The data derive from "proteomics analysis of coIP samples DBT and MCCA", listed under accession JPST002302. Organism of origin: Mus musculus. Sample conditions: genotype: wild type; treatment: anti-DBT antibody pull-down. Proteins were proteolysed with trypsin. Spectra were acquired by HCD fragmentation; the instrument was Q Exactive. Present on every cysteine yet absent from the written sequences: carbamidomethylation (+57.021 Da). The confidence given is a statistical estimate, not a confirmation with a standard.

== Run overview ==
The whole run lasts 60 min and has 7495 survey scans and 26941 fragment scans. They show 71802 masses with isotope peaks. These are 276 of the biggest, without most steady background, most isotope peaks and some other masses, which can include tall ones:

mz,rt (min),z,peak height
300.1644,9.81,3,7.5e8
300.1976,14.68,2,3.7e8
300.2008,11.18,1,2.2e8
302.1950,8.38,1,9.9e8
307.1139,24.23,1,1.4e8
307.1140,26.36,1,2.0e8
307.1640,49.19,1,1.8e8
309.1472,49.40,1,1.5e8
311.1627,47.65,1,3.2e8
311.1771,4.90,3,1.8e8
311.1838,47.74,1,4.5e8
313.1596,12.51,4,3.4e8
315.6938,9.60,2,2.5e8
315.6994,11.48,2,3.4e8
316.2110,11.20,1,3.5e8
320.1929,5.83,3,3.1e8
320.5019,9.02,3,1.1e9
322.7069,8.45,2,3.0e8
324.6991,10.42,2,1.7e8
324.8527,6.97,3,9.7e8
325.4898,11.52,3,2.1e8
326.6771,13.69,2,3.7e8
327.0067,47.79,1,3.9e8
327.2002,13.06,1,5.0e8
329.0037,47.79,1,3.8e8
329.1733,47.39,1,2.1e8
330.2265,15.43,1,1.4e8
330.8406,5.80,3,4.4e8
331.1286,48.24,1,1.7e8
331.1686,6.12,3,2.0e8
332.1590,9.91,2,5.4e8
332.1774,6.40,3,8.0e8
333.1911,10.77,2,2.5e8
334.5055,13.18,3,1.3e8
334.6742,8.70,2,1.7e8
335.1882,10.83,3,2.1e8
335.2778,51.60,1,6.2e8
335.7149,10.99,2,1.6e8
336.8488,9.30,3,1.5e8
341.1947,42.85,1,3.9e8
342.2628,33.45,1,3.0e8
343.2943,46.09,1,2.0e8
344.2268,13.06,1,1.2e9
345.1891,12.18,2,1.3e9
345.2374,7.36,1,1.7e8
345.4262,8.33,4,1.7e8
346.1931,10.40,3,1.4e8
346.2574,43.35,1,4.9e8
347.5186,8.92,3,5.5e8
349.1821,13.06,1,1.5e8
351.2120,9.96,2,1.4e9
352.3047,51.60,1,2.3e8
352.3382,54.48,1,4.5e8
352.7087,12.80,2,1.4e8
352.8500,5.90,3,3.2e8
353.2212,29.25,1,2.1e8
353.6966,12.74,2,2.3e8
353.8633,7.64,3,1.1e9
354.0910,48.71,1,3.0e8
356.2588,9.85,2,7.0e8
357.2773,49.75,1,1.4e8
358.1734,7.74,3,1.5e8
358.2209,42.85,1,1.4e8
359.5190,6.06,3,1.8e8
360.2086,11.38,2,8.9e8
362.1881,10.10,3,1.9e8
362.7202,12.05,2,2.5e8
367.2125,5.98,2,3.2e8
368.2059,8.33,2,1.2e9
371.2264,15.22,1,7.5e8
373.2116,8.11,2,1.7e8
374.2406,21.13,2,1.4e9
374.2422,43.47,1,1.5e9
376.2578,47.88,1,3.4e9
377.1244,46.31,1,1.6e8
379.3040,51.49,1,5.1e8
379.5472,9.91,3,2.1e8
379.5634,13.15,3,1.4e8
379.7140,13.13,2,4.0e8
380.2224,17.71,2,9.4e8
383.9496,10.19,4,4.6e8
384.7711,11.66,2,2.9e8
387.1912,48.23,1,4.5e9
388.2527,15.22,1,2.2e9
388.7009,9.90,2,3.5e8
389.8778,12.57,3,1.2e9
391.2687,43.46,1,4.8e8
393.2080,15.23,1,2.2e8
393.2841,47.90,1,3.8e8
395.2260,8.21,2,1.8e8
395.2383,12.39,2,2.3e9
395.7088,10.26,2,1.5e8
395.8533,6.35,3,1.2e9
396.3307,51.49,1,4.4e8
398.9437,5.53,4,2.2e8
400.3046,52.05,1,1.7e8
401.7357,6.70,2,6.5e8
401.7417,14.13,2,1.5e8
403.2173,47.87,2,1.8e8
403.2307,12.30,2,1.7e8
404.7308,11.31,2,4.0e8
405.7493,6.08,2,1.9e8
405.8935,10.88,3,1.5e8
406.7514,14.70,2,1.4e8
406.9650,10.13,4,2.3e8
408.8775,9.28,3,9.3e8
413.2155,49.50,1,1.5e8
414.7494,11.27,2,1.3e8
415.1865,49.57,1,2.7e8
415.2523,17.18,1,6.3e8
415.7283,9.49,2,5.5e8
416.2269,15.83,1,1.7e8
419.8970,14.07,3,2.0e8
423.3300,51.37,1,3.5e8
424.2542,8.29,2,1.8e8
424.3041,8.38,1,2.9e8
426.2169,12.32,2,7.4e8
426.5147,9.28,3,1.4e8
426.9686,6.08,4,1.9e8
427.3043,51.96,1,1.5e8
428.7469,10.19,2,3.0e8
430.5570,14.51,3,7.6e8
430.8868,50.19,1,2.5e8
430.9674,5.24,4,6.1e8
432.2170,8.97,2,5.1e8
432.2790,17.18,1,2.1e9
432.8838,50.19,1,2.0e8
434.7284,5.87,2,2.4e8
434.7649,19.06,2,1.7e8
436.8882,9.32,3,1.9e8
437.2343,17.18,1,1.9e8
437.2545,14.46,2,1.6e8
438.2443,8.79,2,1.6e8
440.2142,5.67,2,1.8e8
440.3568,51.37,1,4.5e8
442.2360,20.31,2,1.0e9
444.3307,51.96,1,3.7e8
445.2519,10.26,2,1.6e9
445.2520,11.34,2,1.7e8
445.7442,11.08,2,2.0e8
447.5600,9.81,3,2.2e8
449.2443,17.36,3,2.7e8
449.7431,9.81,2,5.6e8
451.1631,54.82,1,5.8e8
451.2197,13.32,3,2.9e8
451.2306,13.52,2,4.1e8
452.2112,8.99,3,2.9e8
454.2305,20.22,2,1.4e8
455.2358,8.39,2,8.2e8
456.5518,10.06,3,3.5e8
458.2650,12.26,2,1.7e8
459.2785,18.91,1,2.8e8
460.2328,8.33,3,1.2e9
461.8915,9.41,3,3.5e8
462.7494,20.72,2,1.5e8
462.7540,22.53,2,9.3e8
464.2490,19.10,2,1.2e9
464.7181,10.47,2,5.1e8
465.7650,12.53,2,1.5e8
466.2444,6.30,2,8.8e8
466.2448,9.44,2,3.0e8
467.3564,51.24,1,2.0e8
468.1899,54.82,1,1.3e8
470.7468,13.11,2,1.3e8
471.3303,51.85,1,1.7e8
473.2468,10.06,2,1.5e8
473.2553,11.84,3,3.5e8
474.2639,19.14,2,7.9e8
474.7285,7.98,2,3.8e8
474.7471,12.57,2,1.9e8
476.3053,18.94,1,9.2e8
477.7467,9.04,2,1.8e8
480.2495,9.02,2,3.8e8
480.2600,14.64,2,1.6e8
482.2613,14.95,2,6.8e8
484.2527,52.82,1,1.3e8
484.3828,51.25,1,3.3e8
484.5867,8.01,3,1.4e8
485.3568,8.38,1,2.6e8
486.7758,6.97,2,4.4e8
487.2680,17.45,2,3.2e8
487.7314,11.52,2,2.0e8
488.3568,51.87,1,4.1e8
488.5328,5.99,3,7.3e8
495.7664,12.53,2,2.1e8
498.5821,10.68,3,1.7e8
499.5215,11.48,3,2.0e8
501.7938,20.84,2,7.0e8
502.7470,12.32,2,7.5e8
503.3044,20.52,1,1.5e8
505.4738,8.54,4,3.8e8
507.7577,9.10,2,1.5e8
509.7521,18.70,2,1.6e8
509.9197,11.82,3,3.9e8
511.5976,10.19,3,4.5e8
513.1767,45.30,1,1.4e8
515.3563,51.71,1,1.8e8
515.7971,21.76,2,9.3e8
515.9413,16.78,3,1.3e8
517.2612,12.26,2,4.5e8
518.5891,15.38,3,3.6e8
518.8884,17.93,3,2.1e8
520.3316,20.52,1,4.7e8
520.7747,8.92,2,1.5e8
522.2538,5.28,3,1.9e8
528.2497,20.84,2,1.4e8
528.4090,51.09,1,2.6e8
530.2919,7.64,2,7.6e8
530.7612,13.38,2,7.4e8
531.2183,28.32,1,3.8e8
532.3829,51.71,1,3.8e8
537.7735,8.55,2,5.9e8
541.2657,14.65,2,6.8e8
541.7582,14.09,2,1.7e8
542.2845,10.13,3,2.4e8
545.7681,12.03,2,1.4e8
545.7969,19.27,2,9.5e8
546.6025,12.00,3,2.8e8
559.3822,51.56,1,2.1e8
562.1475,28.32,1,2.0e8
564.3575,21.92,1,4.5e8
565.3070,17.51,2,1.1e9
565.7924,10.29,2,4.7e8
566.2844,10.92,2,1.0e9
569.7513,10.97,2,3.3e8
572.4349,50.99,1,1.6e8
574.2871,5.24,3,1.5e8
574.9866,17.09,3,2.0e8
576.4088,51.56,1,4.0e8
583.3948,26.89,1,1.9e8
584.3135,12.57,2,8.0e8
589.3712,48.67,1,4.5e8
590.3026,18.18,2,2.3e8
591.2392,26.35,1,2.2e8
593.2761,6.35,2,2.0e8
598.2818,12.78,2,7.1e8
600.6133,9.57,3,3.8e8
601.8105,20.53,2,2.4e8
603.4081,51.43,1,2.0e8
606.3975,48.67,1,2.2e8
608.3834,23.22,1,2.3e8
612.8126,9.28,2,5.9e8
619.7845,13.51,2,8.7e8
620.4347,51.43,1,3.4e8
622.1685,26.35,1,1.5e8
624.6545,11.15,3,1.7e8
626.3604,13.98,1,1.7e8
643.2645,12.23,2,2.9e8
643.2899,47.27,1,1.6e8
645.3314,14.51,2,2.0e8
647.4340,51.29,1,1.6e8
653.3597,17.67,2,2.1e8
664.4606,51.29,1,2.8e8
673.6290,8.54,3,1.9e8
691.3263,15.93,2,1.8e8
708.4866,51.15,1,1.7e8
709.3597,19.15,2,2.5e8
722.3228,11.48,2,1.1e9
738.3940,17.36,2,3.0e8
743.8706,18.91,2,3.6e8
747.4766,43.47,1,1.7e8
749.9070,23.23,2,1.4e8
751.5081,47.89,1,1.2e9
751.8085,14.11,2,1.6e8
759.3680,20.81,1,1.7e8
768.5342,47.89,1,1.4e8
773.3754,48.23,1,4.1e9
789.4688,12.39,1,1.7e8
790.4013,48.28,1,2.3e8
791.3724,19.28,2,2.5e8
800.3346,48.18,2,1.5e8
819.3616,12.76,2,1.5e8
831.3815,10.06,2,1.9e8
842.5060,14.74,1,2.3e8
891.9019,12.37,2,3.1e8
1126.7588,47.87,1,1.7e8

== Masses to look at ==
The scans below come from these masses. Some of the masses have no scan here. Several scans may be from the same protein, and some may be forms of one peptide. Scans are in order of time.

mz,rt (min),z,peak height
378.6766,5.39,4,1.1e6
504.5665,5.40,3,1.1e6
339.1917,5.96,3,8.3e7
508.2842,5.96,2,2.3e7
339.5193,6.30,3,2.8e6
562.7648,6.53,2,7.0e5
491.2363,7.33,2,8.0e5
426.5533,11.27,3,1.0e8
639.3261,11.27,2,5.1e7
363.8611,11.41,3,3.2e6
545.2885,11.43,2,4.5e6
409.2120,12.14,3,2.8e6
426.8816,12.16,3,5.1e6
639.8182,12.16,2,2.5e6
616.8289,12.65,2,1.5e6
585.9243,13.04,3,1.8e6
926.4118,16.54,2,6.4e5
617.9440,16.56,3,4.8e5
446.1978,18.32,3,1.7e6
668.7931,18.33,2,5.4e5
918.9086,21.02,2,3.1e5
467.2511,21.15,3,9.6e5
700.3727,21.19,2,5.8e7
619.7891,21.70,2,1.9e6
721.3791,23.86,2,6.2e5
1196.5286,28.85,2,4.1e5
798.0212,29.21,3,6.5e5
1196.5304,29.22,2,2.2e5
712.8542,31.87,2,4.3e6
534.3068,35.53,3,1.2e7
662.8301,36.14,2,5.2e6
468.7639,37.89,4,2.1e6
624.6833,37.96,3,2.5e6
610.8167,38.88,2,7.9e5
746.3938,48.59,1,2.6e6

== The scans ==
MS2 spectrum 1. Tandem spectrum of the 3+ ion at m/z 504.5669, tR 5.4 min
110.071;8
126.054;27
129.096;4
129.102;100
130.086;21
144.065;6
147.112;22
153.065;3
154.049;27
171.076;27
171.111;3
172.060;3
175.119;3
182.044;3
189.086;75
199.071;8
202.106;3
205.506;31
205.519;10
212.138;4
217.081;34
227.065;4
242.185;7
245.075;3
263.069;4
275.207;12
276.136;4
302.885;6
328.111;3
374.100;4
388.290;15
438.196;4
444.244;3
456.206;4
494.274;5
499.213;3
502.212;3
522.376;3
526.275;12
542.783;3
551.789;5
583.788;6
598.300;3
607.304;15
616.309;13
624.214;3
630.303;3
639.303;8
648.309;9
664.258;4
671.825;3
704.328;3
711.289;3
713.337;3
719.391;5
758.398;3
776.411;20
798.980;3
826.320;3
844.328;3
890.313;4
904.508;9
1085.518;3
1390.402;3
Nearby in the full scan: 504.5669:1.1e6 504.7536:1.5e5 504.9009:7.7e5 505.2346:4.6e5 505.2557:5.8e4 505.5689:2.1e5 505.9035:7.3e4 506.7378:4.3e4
Peak identities:
y1-H2O 129.10
a2 189.09
b2 217.08
y1 147.11
y1-NH3 130.09
y7 776.41
y3 388.29
y11-CH4SO++ 616.31
y2 275.21
y9++ 526.28
y11++ 648.31
y8 904.51
y11-H2O++ 639.30
b2-H2O 199.07
internal LK 242.19
y10++ 583.79
y9-CH4SO++ 494.27
y6 719.39
y10-CH4SO++ 551.79
internal DM[Oxidation] 263.07
internal ED-H2O 227.07
internal M[Oxidation]K 276.14
y7-H2O 758.40
y8-NH3++ 444.24
internal ED 245.08
b3-H2O 328.11
Suggested sequence: SEEDM[Oxidation]KGSEDLKK 0.99

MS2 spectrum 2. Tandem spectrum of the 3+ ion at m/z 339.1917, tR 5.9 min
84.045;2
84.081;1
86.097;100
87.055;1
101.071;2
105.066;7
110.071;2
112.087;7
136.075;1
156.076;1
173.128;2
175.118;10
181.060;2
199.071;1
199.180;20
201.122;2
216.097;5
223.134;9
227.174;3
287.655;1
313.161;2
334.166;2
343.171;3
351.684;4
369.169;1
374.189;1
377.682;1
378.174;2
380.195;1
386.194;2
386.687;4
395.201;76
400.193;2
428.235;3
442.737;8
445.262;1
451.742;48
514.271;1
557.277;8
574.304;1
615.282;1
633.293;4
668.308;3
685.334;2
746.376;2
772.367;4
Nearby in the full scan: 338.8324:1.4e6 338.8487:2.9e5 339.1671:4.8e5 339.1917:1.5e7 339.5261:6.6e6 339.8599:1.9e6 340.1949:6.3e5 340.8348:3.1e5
Peak identities:
imm. L/I 86.10
y6++ 395.20
y7++ 451.74
a2 199.18
y1 175.12
y3++ 223.13
y4-NH3 557.28
y7-H2O++ 442.74
imm. R-NH3 112.09
internal SQ 216.10
y6-NH3 772.37
y6-NH3++ 386.69
y5++ 351.68
y3-NH3 428.24
b2 227.17
y5-NH3++ 343.17
imm. Q 101.07
y5-NH3 685.33
internal LS-CO 173.13
imm. E-H2O 84.05
y6-H2O++ 386.19
internal ENR 400.19
internal LS 201.12
y4++ 287.66
y3 445.26
imm. N 87.06
y4 574.30
Suggested sequence: LLSQENRR 0.99

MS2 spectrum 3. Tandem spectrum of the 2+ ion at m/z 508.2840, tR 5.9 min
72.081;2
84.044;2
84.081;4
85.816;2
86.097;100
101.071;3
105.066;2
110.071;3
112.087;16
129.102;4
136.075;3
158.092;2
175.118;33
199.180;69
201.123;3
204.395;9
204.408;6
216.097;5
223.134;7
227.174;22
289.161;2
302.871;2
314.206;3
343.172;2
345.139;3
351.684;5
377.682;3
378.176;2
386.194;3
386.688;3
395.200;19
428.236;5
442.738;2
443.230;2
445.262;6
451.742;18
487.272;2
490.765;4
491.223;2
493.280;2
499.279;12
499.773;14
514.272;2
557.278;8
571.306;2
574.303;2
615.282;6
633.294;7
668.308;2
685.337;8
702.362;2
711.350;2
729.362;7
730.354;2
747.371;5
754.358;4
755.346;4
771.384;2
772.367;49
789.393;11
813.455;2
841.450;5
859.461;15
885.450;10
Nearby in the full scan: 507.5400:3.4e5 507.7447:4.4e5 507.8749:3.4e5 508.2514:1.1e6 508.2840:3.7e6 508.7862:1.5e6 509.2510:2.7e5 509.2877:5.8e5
Same neutral mass as scan 2, at another charge and at about the same time. Shared peaks include that scan's b2, y1, y3, y4, y5++, y6++ and y7++.
Peak identities:
imm. L/I 86.10
a2 199.18
y6-NH3 772.37
y1 175.12
b2 227.17
y6++ 395.20
y7++ 451.74
imm. R-NH3 112.09
precursor-NH3++ 499.77
precursor-H2O++ 499.28
y6 789.39
y7-NH3 885.45
y4-NH3 557.28
y5-NH3 685.34
y3 445.26
y3-NH3 428.24
y5++ 351.68
b7 841.45
internal SQ 216.10
y6-NH3++ 386.69
imm. Q 101.07
y6-H2O++ 386.19
b3 314.21
internal SQE 345.14
internal LS 201.12
imm. E-H2O 84.04
y7-NH3++ 443.23
y5-NH3++ 343.17
y4 574.30
y5 702.36
y7-H2O++ 442.74
y1-NH3 158.09
a7 813.46
y6-H2O 771.38
b5 571.31
Suggested sequence: LLSQENRR 0.95

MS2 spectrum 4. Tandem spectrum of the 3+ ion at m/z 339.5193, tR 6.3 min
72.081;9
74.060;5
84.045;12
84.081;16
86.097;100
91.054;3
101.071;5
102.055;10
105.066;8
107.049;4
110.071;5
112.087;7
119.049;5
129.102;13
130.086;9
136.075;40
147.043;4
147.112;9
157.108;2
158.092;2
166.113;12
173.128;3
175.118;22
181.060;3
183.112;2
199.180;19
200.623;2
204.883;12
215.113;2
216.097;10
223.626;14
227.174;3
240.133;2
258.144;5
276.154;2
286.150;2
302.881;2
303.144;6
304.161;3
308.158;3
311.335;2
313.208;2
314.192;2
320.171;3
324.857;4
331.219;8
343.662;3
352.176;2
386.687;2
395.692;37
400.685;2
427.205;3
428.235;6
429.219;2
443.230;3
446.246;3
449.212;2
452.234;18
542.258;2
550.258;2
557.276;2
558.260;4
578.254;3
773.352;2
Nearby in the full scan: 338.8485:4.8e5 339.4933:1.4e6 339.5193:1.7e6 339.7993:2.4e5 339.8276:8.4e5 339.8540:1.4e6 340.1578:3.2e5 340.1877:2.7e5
Against scan 3, this peptide measures about 0.98 Da heavier. Recurring here: that scan's b2 and y1. Shifted by that mass, divided by the ion's charge: scan 3's y3 to 446.25, y5++ to 352.18, y6++ to 395.69, y7++ to 452.23.
Peak identities:
imm. L/I 86.10
y6++ 395.69
y1 175.12
a2 199.18
y7++ 452.23
y3++ 223.63
imm. E-H2O 84.05
y2++ 166.11
imm. E 102.06
internal SQ 216.10
y2 331.22
imm. R-NH3 112.09
y3-H2O 428.24
imm. Q 101.07
y4-NH3 558.26
y7-H2O++ 443.23
b2 227.17
y3 446.25
y5-NH3++ 343.66
y5++ 352.18
y6-H2O++ 386.69
y2-NH3 314.19
y3-NH3 429.22
y6-NH3 773.35
y3-NH3++ 215.11
y4-H2O 557.28
y1-NH3 158.09
y1-H2O 157.11
y2-H2O 313.21
Suggested sequence: LLSQEN[Deamidated]RR 0.99

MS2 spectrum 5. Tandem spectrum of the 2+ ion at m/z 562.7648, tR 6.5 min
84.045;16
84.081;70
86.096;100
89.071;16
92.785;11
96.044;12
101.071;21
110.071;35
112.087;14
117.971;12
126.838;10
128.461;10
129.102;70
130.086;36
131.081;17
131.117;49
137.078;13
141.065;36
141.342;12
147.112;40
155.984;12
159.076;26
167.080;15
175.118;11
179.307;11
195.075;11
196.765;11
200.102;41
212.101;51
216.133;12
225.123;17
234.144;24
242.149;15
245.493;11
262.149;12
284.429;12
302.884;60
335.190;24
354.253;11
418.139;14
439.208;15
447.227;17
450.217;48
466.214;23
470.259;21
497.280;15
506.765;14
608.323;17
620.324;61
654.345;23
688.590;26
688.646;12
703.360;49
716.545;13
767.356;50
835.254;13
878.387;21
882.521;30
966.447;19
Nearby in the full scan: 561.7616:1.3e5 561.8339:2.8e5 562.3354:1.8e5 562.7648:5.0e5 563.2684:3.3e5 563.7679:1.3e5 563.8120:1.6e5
Peak identities:
imm. L/I 86.10
imm. K-NH3 84.08
y1-H2O 129.10
y6 620.32
b3-H2O 212.10
y7 767.36
y7-CH4SO 703.36
y4 450.22
y1 147.11
b2-H2O 141.07
y1-NH3 130.09
b2 159.08
y2 234.14
y3 335.19
imm. Q 101.07
y8-NH3 878.39
y9 966.45
a2 131.08
imm. Q-NH3 84.05
y8-H2O++ 439.21
y2-H2O 216.13
Suggested sequence: GTAQM[Oxidation]GIDTSK 0.99

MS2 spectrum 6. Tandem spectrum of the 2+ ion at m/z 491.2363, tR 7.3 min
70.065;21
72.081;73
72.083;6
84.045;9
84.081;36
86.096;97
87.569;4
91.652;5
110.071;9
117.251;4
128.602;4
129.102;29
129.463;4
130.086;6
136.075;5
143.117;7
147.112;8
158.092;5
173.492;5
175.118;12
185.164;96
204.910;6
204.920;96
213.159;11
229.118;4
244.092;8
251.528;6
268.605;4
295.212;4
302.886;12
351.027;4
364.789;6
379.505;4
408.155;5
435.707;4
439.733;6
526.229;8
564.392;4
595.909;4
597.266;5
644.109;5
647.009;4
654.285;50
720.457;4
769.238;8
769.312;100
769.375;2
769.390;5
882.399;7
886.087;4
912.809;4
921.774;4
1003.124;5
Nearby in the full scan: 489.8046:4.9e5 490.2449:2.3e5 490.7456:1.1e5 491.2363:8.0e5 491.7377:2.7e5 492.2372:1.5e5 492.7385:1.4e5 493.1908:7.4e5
Peak identities:
y7 769.31
imm. L/I 86.10
a2 185.16
imm. V 72.08
y6 654.29
y1 175.12
b2 213.16
internal DGA 244.09
y4 526.23
y8 882.40
y5 597.27
y3-NH3 408.16
y1-NH3 158.09
internal ID 229.12
Suggested sequence: VIDGATM[Dioxidation]SR 0.85

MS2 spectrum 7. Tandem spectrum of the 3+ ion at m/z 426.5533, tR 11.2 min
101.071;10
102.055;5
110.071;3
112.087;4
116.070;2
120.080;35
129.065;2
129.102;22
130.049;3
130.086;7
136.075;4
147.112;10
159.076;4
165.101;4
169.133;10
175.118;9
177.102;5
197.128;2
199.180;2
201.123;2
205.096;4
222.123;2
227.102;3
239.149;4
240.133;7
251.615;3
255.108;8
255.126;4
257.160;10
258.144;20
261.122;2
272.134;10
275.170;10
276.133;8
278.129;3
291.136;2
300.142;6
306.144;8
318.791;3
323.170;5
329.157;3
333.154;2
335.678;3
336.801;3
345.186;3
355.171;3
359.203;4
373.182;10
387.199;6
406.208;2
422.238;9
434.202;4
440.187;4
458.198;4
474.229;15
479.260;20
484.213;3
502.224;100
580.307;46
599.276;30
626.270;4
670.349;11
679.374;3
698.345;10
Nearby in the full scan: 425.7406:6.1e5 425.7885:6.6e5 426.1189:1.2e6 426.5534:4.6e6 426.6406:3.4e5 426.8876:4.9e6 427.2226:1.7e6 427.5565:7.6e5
Peak identities:
b4 502.22
y5 580.31
imm. F 120.08
b5 599.28
y1-H2O 129.10
y4 479.26
y2-NH3 258.14
a4 474.23
a6 670.35
b2 272.13
b6 698.35
imm. Q 101.07
internal PV-CO 169.13
y2 275.17
y1 147.11
y2-H2O 257.16
b3 373.18
y3 422.24
b2-NH3 255.11
internal FQ 276.13
internal TGF 306.14
y4++ 240.13
y1-NH3 130.09
internal RTE 387.20
b5++ 300.14
imm. E 102.06
internal GF-CO 177.10
internal GF 205.10
internal TGFQ 434.20
internal TG 159.08
imm. R-NH3 112.09
y6 679.37
b4-H2O 484.21
internal EP 227.10
b4++ 251.62
b3-H2O 355.17
a3 345.19
b5-H2O++ 291.14
internal GFQ 333.15
internal PV 197.13
internal VT 201.12
Suggested sequence: DRTEPVTGFQK 0.99

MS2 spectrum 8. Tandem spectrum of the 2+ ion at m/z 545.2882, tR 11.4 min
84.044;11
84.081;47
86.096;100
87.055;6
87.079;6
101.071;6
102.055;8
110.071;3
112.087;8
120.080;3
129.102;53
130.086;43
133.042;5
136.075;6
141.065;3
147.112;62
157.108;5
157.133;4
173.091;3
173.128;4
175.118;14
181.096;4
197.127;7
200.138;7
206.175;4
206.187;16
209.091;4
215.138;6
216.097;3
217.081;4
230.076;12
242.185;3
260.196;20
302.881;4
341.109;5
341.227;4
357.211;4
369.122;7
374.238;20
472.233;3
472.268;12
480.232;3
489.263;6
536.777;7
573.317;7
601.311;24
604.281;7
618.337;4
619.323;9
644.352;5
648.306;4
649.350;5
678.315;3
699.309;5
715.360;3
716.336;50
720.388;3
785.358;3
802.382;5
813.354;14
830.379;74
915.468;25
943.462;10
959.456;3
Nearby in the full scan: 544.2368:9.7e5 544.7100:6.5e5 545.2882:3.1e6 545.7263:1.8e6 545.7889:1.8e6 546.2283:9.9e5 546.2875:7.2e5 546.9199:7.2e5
Peak identities:
imm. L/I 86.10
b7 830.38
y1 147.11
y1-H2O 129.10
b6 716.34
imm. K-NH3 84.08
y1-NH3 130.09
a8 915.47
b5 601.31
y3 374.24
y2 260.20
b7-NH3 813.35
internal N[Deamidated]N 230.08
b4 472.27
imm. E-H2O 84.04
b8 943.46
imm. E 102.06
imm. R-NH3 112.09
a5 573.32
precursor-NH3++ 536.78
imm. N 87.06
y4 489.26
a7 802.38
b6-NH3 699.31
b3 341.23
y3-NH3 357.21
y2-H2O 242.19
b8++ 472.23
Suggested sequence: RLAMEN[Deamidated]NIK 0.99

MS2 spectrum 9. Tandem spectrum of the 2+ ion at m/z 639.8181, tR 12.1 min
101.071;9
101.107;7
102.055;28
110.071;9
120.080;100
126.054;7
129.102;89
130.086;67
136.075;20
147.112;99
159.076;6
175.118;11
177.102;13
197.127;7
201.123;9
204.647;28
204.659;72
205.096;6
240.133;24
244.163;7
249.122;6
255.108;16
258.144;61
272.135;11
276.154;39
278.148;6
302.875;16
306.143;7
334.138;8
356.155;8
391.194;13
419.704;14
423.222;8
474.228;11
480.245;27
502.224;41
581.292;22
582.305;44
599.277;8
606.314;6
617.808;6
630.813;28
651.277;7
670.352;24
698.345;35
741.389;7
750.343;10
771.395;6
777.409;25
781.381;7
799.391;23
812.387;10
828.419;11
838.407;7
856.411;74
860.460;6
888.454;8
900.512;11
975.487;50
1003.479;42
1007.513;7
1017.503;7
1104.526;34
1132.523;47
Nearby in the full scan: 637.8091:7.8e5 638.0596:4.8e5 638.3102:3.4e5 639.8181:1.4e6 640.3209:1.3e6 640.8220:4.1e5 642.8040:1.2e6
Relative to scan 7, the neutral mass is about 0.98 Da heavier. Recurring here: scan 7's b2, b4, b5, b6 and y1. Shifted by that mass: that scan's y2 to 276.15, y3 to 423.22, y4 to 480.25, y5 to 581.29.
Peak identities:
imm. F 120.08
y1 147.11
y1-H2O 129.10
b8 856.41
y1-NH3 130.09
y2-H2O 258.14
a9 975.49
b10 1132.52
y10++ 582.31
b9 1003.48
b4 502.22
y2 276.15
b6 698.35
a10 1104.53
precursor-H2O++ 630.81
imm. E 102.06
y4 480.25
y7 777.41
a6 670.35
b7 799.39
y5 581.29
b2-NH3 255.11
b8-H2O++ 419.70
internal GF-CO 177.10
b7-H2O++ 391.19
a8 828.42
a4 474.23
b2 272.14
internal VT 201.12
b5 599.28
internal GFQ[Deamidated] 334.14
y3 423.22
b3-NH3 356.16
b7-H2O 781.38
internal TGF 306.14
b8-H2O 838.41
internal PV 197.13
imm. K 101.11
internal GF 205.10
internal TG 159.08
a7 771.40
Suggested sequence: DRTEPVTGFQ[Deamidated]K 0.99

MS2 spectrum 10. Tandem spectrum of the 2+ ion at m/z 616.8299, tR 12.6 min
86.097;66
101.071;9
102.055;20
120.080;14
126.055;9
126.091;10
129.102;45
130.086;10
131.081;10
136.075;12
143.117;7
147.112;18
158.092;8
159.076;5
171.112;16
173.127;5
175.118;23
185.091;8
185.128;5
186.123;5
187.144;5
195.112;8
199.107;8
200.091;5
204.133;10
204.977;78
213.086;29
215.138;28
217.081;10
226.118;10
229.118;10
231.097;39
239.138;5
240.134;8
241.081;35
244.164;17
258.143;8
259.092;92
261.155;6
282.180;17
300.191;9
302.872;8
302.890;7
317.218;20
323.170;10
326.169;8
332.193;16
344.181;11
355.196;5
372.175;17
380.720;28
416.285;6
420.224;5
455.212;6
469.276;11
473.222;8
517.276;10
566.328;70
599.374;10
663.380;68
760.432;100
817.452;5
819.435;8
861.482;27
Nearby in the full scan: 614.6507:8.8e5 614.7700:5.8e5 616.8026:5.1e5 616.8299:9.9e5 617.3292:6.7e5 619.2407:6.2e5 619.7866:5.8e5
Peak identities:
y7 760.43
b2 259.09
y5 566.33
y6 663.38
imm. L/I 86.10
y1-H2O 129.10
a2 231.10
b2-H2O 241.08
y7++ 380.72
internal IT 215.14
y8 861.48
a1 102.06
y1 147.11
b3 372.18
y2 244.16
internal TP-CO 171.11
y6++ 332.19
y4 469.28
a3 344.18
internal PQ 226.12
internal PPPPQ 517.28
internal PPQ 323.17
y1-NH3 130.09
imm. Q 101.07
internal PP 195.11
internal TP 199.11
b4 473.22
b4-H2O 455.21
internal PPPQ 420.22
y3-NH3 355.20
internal IT-CO 187.14
Suggested sequence: [Acetyl]-SEITPPPPQPK 0.85

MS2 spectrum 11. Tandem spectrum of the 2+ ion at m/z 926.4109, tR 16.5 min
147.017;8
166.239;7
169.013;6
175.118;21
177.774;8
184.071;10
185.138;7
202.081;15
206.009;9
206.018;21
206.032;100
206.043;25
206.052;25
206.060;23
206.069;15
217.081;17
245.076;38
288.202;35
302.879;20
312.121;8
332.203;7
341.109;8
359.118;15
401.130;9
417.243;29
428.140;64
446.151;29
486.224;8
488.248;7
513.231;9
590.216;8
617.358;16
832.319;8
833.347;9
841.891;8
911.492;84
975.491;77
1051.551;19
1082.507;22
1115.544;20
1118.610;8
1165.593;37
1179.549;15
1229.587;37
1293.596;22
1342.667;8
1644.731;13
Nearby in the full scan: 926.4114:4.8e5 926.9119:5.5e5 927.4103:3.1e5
Peak identities:
y8-CH4SO 911.49
y8 975.49
b4-H2O 428.14
b2 245.08
y11-CH4SO 1229.59
y2 288.20
b4 446.15
y3 417.24
y11 1293.60
y1 175.12
y10-CH4SO 1115.54
a2 217.08
y5 617.36
b3 359.12
y10 1179.55
b3-H2O 341.11
y12-CH4SO 1342.67
y8++ 488.25
Suggested sequence: DENSINGM[Oxidation]PNM[Oxidation]TVELR 0.99

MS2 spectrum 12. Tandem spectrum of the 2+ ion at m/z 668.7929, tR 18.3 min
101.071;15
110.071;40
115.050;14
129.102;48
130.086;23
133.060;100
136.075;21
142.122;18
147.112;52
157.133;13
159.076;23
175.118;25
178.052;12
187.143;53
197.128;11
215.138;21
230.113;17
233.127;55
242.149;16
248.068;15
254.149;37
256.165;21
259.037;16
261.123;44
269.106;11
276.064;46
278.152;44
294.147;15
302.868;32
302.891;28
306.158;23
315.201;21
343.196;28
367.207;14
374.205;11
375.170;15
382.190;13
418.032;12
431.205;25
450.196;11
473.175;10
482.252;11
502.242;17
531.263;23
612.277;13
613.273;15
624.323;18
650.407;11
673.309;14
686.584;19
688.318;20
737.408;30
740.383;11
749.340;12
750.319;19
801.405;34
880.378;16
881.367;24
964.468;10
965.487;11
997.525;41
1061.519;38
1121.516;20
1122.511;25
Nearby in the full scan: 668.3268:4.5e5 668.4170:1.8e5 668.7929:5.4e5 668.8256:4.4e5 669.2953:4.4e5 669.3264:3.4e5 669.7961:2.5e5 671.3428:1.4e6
Peak identities:
y1 147.11
y1-H2O 129.10
b2 276.06
y8-CH4SO 997.53
imm. H 110.07
y8 1061.52
y6 801.41
y6-CH4SO 737.41
y3 431.21
y1-NH3 130.09
y8++ 531.26
imm. Y 136.08
y5 688.32
y5-CH4SO 624.32
y4 502.24
y2 294.15
a2 248.07
y3-CH4SO 367.21
internal PYL 374.21
y7 964.47
Suggested sequence: DCPYLWAHM[Oxidation]K 0.90; alternatively DCPYLWAH[Oxidation]MK 0.05

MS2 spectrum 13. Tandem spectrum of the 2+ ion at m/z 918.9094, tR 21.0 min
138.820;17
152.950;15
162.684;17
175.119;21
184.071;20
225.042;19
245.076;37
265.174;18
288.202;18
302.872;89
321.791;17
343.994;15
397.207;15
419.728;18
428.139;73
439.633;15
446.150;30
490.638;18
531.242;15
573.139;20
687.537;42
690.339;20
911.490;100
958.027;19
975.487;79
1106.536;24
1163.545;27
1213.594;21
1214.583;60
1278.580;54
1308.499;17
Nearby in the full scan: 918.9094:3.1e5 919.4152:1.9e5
Compared with scan 11, this peptide measures about 15.00 Da lighter. Recurring here: scan 11's b2, b4, y1, y2 and y8. Moved by the same mass: scan 11's y11 to 1278.58.
Peak identities:
y8-CH4SO 911.49
y8 975.49
b4-H2O 428.14
y11-CH4SO 1214.58
y11 1278.58
b2 245.08
b4 446.15
y10 1163.55
y9 1106.54
y1 175.12
y2 288.20
Suggested sequence: DENSIN[Deamidated]GMPNM[Oxidation]TVELR 0.90

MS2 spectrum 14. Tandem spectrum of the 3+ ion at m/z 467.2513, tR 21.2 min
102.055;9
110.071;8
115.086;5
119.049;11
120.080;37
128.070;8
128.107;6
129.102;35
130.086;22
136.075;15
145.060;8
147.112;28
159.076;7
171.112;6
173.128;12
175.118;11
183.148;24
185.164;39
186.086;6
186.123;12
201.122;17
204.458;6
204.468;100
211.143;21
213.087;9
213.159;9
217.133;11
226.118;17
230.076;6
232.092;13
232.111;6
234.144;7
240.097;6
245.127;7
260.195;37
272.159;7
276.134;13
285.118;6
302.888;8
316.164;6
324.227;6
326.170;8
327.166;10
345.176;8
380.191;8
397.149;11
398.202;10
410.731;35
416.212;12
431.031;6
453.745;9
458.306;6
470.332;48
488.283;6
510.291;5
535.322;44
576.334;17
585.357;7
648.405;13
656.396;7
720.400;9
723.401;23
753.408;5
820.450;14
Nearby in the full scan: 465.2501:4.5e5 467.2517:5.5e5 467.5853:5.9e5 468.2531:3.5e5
Peak identities:
y4 470.33
y2 260.20
y1-H2O 129.10
y1 147.11
y1-NH3 130.09
b3 232.09
b5 416.21
b5-H2O 398.20
b4-H2O 327.17
b2 145.06
b4 345.18
internal DPI 326.17
y6 656.40
internal SLA 272.16
y5 585.36
internal PIL 324.23
y7-NH3 753.41
Suggested sequence: SGSLAVDNADPILK 0.99

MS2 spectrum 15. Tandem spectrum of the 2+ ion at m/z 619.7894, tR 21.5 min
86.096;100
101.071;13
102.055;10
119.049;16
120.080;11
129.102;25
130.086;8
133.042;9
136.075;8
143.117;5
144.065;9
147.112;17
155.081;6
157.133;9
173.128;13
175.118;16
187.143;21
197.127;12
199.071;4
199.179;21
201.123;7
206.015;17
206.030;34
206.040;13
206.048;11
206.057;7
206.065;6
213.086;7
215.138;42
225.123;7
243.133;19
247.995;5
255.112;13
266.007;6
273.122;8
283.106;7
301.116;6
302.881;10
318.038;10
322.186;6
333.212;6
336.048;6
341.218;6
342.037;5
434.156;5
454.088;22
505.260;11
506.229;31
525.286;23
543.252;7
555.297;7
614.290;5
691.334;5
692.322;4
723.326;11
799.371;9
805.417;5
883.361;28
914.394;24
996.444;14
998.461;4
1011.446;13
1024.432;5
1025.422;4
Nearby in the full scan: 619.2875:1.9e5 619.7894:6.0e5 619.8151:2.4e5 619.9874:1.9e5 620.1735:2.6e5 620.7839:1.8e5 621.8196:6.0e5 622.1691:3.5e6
Peak identities:
imm. L/I 86.10
a2 215.14
y7 883.36
y1-H2O 129.10
b2 243.13
y1 147.11
y8 996.44
y5 505.26
y6 723.33
a1 102.06
imm. C(cam) 133.04
y1-NH3 130.09
b2-H2O 225.12
y3 333.21
Suggested sequence: ELICW[Dioxidation]GDSVK 0.90

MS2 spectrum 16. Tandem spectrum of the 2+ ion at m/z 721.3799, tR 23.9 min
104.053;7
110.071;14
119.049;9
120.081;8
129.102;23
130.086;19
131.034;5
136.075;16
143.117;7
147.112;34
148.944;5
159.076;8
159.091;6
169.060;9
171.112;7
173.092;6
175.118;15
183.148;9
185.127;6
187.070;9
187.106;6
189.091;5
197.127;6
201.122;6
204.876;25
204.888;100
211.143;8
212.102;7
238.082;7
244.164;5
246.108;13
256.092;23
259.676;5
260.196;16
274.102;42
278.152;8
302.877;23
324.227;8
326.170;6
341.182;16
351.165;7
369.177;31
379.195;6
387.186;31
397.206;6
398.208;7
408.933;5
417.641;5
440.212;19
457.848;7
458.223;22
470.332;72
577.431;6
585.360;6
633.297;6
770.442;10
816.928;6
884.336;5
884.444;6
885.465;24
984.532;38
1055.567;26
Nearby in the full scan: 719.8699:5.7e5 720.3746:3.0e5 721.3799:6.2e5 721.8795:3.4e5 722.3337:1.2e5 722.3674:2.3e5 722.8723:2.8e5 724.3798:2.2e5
Relative to scan 14, this peptide measures about 42.01 Da heavier. The peaks in common include that scan's y1, y2, y4 and y5. Moved by the same mass: scan 14's b2 to 187.07, b3 to 274.10, b4 to 387.19, b5 to 458.22.
Peak identities:
y4 470.33
b3 274.10
y9 984.53
y1 147.11
b4-H2O 369.18
b4 387.19
y10 1055.57
y8 885.47
b3-H2O 256.09
y1-H2O 129.10
b5 458.22
y1-NH3 130.09
b5-H2O 440.21
y2 260.20
a3 246.11
y7 770.44
b2-H2O 169.06
b2 187.07
internal PI-CO 183.15
internal PI 211.14
a2 159.08
internal PIL 324.23
internal AV 171.11
internal AV-CO 143.12
y5 585.36
internal DPI 326.17
internal LA 185.13
internal SL 201.12
internal ADPI 397.21
Suggested sequence: [Acetyl]-SGSLAVDNADPILK 0.85

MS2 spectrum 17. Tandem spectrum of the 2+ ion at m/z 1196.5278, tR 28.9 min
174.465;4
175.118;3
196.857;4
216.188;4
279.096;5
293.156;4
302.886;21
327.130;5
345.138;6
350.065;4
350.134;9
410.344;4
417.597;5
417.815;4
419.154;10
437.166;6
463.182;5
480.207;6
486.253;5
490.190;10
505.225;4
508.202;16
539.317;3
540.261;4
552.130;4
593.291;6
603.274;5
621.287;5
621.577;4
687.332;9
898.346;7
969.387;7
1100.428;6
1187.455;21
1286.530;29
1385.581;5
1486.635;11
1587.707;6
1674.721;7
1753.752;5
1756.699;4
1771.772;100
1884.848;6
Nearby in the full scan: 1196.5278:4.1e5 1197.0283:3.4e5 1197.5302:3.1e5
Peak identities:
y17 1771.77
y12 1286.53
y11 1187.46
b5 508.20
y14 1486.64
b5-H2O 490.19
b4-H2O 419.15
internal AYD 350.13
y8 898.35
y16 1674.72
y9 969.39
b4 437.17
y15 1587.71
y18 1884.85
a6 593.29
y10 1100.43
a5 480.21
internal YD 279.10
y13 1385.58
b6 621.29
y17-H2O 1753.75
internal PSTTV 486.25
b6-H2O 603.27
y1 175.12
Suggested sequence: SAYDALPSTTVVSMACCASGSTR 0.99

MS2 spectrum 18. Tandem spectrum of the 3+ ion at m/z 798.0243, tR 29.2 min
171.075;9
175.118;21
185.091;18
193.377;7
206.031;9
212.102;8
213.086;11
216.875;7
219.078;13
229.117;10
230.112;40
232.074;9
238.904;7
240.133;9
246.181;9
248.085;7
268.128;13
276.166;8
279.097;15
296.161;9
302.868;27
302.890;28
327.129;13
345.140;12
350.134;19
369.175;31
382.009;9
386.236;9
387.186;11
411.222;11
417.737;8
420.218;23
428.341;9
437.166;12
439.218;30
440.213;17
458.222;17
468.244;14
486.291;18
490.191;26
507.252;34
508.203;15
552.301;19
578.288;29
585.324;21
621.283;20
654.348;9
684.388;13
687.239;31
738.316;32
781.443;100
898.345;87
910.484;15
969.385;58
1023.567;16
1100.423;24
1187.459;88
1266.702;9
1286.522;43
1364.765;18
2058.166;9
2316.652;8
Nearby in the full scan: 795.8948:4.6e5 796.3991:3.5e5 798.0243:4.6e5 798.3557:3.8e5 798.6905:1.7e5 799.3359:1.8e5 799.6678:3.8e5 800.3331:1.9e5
The same neutral mass as scan 17, in a different charge state and at about the same time. The peaks in common include that scan's b5, b6, y1, y8, y9, y10, y11 and y12.
Peak identities:
y11 1187.46
y8 898.35
y9 969.39
y12 1286.52
y5 507.25
y7 738.32
y6 578.29
b5-H2O 490.19
y10 1100.42
y4 420.22
internal PSTTVV 585.32
y1 175.12
b6 621.28
internal AYD 350.13
internal PS 185.09
b5 508.20
internal YD 279.10
internal SM 219.08
b4 437.17
internal PSTT 387.19
internal AC 232.07
y2 276.17
Suggested sequence: SAYDALPSTTVVSMACCASGSTR 0.99

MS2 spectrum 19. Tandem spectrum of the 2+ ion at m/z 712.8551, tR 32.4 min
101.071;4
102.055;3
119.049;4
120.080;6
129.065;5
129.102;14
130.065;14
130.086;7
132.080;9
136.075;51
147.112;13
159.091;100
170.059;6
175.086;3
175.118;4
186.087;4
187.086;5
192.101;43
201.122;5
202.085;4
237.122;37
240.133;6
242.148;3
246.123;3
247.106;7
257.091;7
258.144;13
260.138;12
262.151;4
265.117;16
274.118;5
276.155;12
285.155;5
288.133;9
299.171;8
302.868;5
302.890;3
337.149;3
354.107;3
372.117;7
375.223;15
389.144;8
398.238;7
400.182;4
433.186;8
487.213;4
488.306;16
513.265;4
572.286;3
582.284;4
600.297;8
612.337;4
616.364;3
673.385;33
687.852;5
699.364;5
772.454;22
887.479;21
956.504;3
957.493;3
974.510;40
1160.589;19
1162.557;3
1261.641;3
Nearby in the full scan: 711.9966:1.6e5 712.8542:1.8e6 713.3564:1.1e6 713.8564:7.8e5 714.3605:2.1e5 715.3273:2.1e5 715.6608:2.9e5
Peak identities:
imm. W 159.09
imm. Y 136.08
y9 974.51
a2 237.12
y6 673.39
y7 772.45
y8 887.48
y10 1160.59
y4 488.31
b2 265.12
y3 375.22
y1-H2O 129.10
y2-H2O 258.14
y1 147.11
y2 276.16
internal TW-CO 260.14
internal TW 288.13
b3-H2O 433.19
internal WSD 389.14
internal GQL 299.17
y1-NH3 130.09
b2-H2O 247.11
internal VGQL 398.24
internal VGQ 285.16
internal WS 274.12
internal DVGQ 400.18
internal GQ 186.09
imm. Q 101.07
internal WS-CO 246.12
imm. E 102.06
y5 616.36
y9-NH3 957.49
y10-NH3++ 572.29
y11 1261.64
internal QL 242.15
y9-H2O 956.50
Suggested sequence: YTWSDVGQLVEK 0.99

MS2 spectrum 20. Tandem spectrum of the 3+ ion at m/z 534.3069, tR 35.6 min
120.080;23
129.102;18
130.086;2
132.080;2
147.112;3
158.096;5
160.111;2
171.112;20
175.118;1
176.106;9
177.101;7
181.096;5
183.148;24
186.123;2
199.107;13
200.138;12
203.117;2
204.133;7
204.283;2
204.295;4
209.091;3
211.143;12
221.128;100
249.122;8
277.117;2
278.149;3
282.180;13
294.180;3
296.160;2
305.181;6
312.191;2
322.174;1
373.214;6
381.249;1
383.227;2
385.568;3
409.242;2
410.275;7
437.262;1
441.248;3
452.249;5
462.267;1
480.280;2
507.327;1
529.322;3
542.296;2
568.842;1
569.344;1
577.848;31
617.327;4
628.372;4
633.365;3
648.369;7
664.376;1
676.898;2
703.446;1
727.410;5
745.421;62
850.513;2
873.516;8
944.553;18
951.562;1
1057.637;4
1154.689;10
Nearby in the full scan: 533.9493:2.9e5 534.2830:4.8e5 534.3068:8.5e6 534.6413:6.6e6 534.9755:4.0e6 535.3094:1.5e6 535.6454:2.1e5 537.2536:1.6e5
Peak identities:
a2 221.13
y7 745.42
y11++ 577.85
internal PI-CO 183.15
imm. F 120.08
internal PT-CO 171.11
y1-H2O 129.10
y9 944.55
internal PIA 282.18
internal PT 199.11
internal PI 211.14
internal AK 200.14
y11 1154.69
y8 873.52
b2 249.12
internal PIAK 410.28
y2 204.13
y6 648.37
y3 305.18
y7++ 373.21
y4 452.25
internal PT-H2O 181.10
y7-H2O 727.41
y12++ 628.37
y10 1057.64
internal PPV 294.18
internal PTP-H2O 278.15
y1 147.11
internal PPVF 441.25
y10++ 529.32
y1-NH3 130.09
y13++ 676.90
internal PTPI 409.24
internal PPVFT 542.30
internal TPI 312.19
internal PTPIA 480.28
internal TPIA 383.23
internal PTP 296.16
y2-H2O 186.12
y11-H2O++ 13C 569.34
y11-H2O++ 568.84
y8++ 437.26
internal PIAKP 507.33
Suggested sequence: TFPTPIAKPPVFTGK 0.99

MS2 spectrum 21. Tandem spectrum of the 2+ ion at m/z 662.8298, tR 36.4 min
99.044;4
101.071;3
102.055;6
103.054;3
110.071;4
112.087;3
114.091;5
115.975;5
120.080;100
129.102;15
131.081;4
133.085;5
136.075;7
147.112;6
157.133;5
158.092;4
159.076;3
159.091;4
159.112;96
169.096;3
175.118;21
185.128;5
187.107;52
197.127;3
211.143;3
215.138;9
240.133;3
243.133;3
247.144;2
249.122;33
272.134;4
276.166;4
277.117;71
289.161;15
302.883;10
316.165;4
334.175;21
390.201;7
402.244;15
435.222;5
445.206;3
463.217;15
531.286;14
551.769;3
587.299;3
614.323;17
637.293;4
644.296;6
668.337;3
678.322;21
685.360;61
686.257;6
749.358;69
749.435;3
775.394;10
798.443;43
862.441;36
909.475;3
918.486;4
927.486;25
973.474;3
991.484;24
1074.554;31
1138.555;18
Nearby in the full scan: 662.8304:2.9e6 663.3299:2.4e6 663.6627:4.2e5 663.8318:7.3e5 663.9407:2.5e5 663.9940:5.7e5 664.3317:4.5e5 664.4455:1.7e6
Peak identities:
imm. F 120.08
a2 159.11
internal FE 277.12
y6 749.36
y6-CH4SO 685.36
b2 187.11
y7-CH4SO 798.44
y7 862.44
internal FE-CO 249.12
y9-CH4SO 1074.55
y8-CH4SO 927.49
y8 991.48
y1 175.12
b3 334.18
y5 678.32
y9 1138.56
y5-CH4SO 614.32
b4 463.22
y3 402.24
y2 289.16
y4 531.29
internal EI-CO 215.14
internal FEI 390.20
imm. E 102.06
a4 435.22
internal IA 185.13
internal IA-CO 157.13
b3-H2O 316.17
y2-NH3 272.13
y1-NH3 158.09
b4-H2O 445.21
internal EI 243.13
b2-H2O 169.10
y8-H2O 973.47
imm. R-NH3 112.09
internal VF 247.14
Suggested sequence: SVFEIAM[Oxidation]ELNR 0.99

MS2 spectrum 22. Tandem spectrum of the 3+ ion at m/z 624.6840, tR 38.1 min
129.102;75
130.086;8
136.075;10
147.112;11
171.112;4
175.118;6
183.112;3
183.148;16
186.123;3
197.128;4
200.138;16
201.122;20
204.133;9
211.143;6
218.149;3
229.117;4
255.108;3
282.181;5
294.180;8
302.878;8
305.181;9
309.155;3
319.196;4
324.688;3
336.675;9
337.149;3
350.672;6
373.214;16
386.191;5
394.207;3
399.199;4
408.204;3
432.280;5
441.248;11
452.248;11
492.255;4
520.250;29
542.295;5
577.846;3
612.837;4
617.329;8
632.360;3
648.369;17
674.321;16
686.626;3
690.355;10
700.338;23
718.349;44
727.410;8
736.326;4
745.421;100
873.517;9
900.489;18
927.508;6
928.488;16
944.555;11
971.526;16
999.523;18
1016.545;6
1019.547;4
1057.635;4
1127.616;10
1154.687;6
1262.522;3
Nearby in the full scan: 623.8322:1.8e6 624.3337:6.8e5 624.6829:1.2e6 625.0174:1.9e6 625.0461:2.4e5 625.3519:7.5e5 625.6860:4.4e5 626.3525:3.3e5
Relative to scan 20, this peptide measures about 271.13 Da heavier. Recurring here: scan 20's y6, y7, y7++, y8, y9, y10, y11 and y11++. Shifted by that mass: scan 20's b2 to 520.25 (b4 here).
Peak identities:
y7 745.42
y1-H2O 129.10
b6 718.35
b4 520.25
b6-H2O 700.34
b9 999.52
a8 900.49
y6 648.37
b8 928.49
y7++ 373.21
internal AK 200.14
a9 971.53
internal PI-CO 183.15
y9 944.56
y4 452.25
internal PPVF 441.25
y1 147.11
b10 1127.62
a6 690.36
y3 305.18
y2 204.13
y8 873.52
internal PPV 294.18
y7-H2O 727.41
y1-NH3 130.09
internal PI 211.14
b6-H2O++ 350.67
y11 1154.69
internal PPVFT 542.30
internal PIA 282.18
b7-H2O++ 399.20
a4 492.26
internal PV 197.13
b11++ 612.84
y10 1057.64
b7++ 408.20
y2-H2O 186.12
y11++ 577.85
b2-NH3 255.11
b5++ 309.16
y6++ 324.69
Suggested sequence: DRTFPTPIAKPPVFTGK 0.99

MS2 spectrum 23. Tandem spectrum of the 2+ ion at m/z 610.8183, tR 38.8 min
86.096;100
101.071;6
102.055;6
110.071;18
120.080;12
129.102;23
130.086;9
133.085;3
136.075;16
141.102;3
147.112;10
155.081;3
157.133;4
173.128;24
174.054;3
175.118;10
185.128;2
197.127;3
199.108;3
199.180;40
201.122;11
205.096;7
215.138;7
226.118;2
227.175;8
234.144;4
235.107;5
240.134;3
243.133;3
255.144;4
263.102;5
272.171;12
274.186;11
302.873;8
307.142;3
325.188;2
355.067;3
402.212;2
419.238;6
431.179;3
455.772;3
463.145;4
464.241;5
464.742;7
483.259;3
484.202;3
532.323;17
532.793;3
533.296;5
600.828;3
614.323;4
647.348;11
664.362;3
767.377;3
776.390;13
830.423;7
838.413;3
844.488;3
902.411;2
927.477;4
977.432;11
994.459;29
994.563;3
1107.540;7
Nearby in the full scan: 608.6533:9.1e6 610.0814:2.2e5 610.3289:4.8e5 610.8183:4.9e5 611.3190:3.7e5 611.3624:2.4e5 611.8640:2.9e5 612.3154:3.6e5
Peak identities:
imm. L/I 86.10
a2 199.18
y7 994.46
y4 532.32
y6 776.39
imm. F 120.08
y2 272.17
y7-NH3 977.43
y5 647.35
y1 175.12
b2 227.18
y8 1107.54
y3 419.24
imm. E 102.06
y2-NH3 255.14
internal W[Dioxidation]ED 463.15
y3-NH3 402.21
Suggested sequence: IIW[Dioxidation]EDIFPR 0.90

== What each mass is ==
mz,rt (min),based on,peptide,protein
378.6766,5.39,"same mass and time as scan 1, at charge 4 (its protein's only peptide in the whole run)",SEEDM[Oxidation]KGSEDLKK,Mb (rests on one peptide)
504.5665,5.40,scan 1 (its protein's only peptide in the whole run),SEEDM[Oxidation]KGSEDLKK,Mb (rests on one peptide)
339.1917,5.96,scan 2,LLSQENRR,Agl
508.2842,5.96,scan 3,LLSQENRR,Agl
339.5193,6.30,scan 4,LLSQEN[Deamidated]RR,Agl
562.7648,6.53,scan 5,GTAQM[Oxidation]GIDTSK,Plin4
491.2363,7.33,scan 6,VIDGATM[Dioxidation]SR,Dbt
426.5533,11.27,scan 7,DRTEPVTGFQK,Dbt
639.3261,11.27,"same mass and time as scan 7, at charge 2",DRTEPVTGFQK,Dbt
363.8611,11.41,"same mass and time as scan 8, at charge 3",RLAMEN[Deamidated]NIK,Dbt
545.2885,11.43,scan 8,RLAMEN[Deamidated]NIK,Dbt
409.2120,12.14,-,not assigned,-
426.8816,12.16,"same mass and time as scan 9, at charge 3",DRTEPVTGFQ[Deamidated]K,Dbt
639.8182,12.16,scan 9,DRTEPVTGFQ[Deamidated]K,Dbt
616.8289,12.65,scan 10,[Acetyl]-SEITPPPPQPK,Dbt
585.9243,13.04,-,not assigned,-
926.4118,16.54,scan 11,DENSINGM[Oxidation]PNM[Oxidation]TVELR,Agl
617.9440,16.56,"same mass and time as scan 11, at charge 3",DENSINGM[Oxidation]PNM[Oxidation]TVELR,Agl
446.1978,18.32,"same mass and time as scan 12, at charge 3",DCPYLWAHM[Oxidation]K (site uncertain),Agl
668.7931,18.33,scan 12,DCPYLWAHM[Oxidation]K (site uncertain),Agl
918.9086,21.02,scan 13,DENSIN[Deamidated]GMPNM[Oxidation]TVELR,Agl
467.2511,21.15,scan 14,SGSLAVDNADPILK,Agl
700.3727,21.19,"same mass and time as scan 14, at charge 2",SGSLAVDNADPILK,Agl
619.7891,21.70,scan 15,ELICW[Dioxidation]GDSVK,Agl
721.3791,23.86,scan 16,[Acetyl]-SGSLAVDNADPILK,Agl
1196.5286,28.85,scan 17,SAYDALPSTTVVSMACCASGSTR,Agl
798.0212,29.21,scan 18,SAYDALPSTTVVSMACCASGSTR,Agl
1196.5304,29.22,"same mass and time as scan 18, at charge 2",SAYDALPSTTVVSMACCASGSTR,Agl
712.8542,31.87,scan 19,YTWSDVGQLVEK,Agl
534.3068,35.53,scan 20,TFPTPIAKPPVFTGK,Dbt
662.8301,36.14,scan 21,SVFEIAM[Oxidation]ELNR,Dbt
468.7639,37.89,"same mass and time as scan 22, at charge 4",DRTFPTPIAKPPVFTGK,Dbt
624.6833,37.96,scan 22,DRTFPTPIAKPPVFTGK,Dbt
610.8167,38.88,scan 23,IIW[Dioxidation]EDIFPR,Agl
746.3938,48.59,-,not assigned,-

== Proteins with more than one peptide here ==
- Scans 2, 3, 4, 11, 12, 13, 14, 15, 16, 17, 18, 19 and 23: 8 peptides of Glycogen debranching enzyme (Agl, F8VPN4). These scans cover residues 192-203, 287-295, 316-323, 483-492, 501-510, 636-658, 792-807 and 876-889 of its 1532 residues.
- Scans 6, 7, 8, 9, 10, 20, 21 and 22: 7 peptides of Lipoamide acyltransferase component of branched-chain alpha-keto acid dehydrogenase complex, mitochondrial (Dbt, P53395). These scans cover residues 179-187, 223-261, 366-376 and 454-462 of its 482 residues.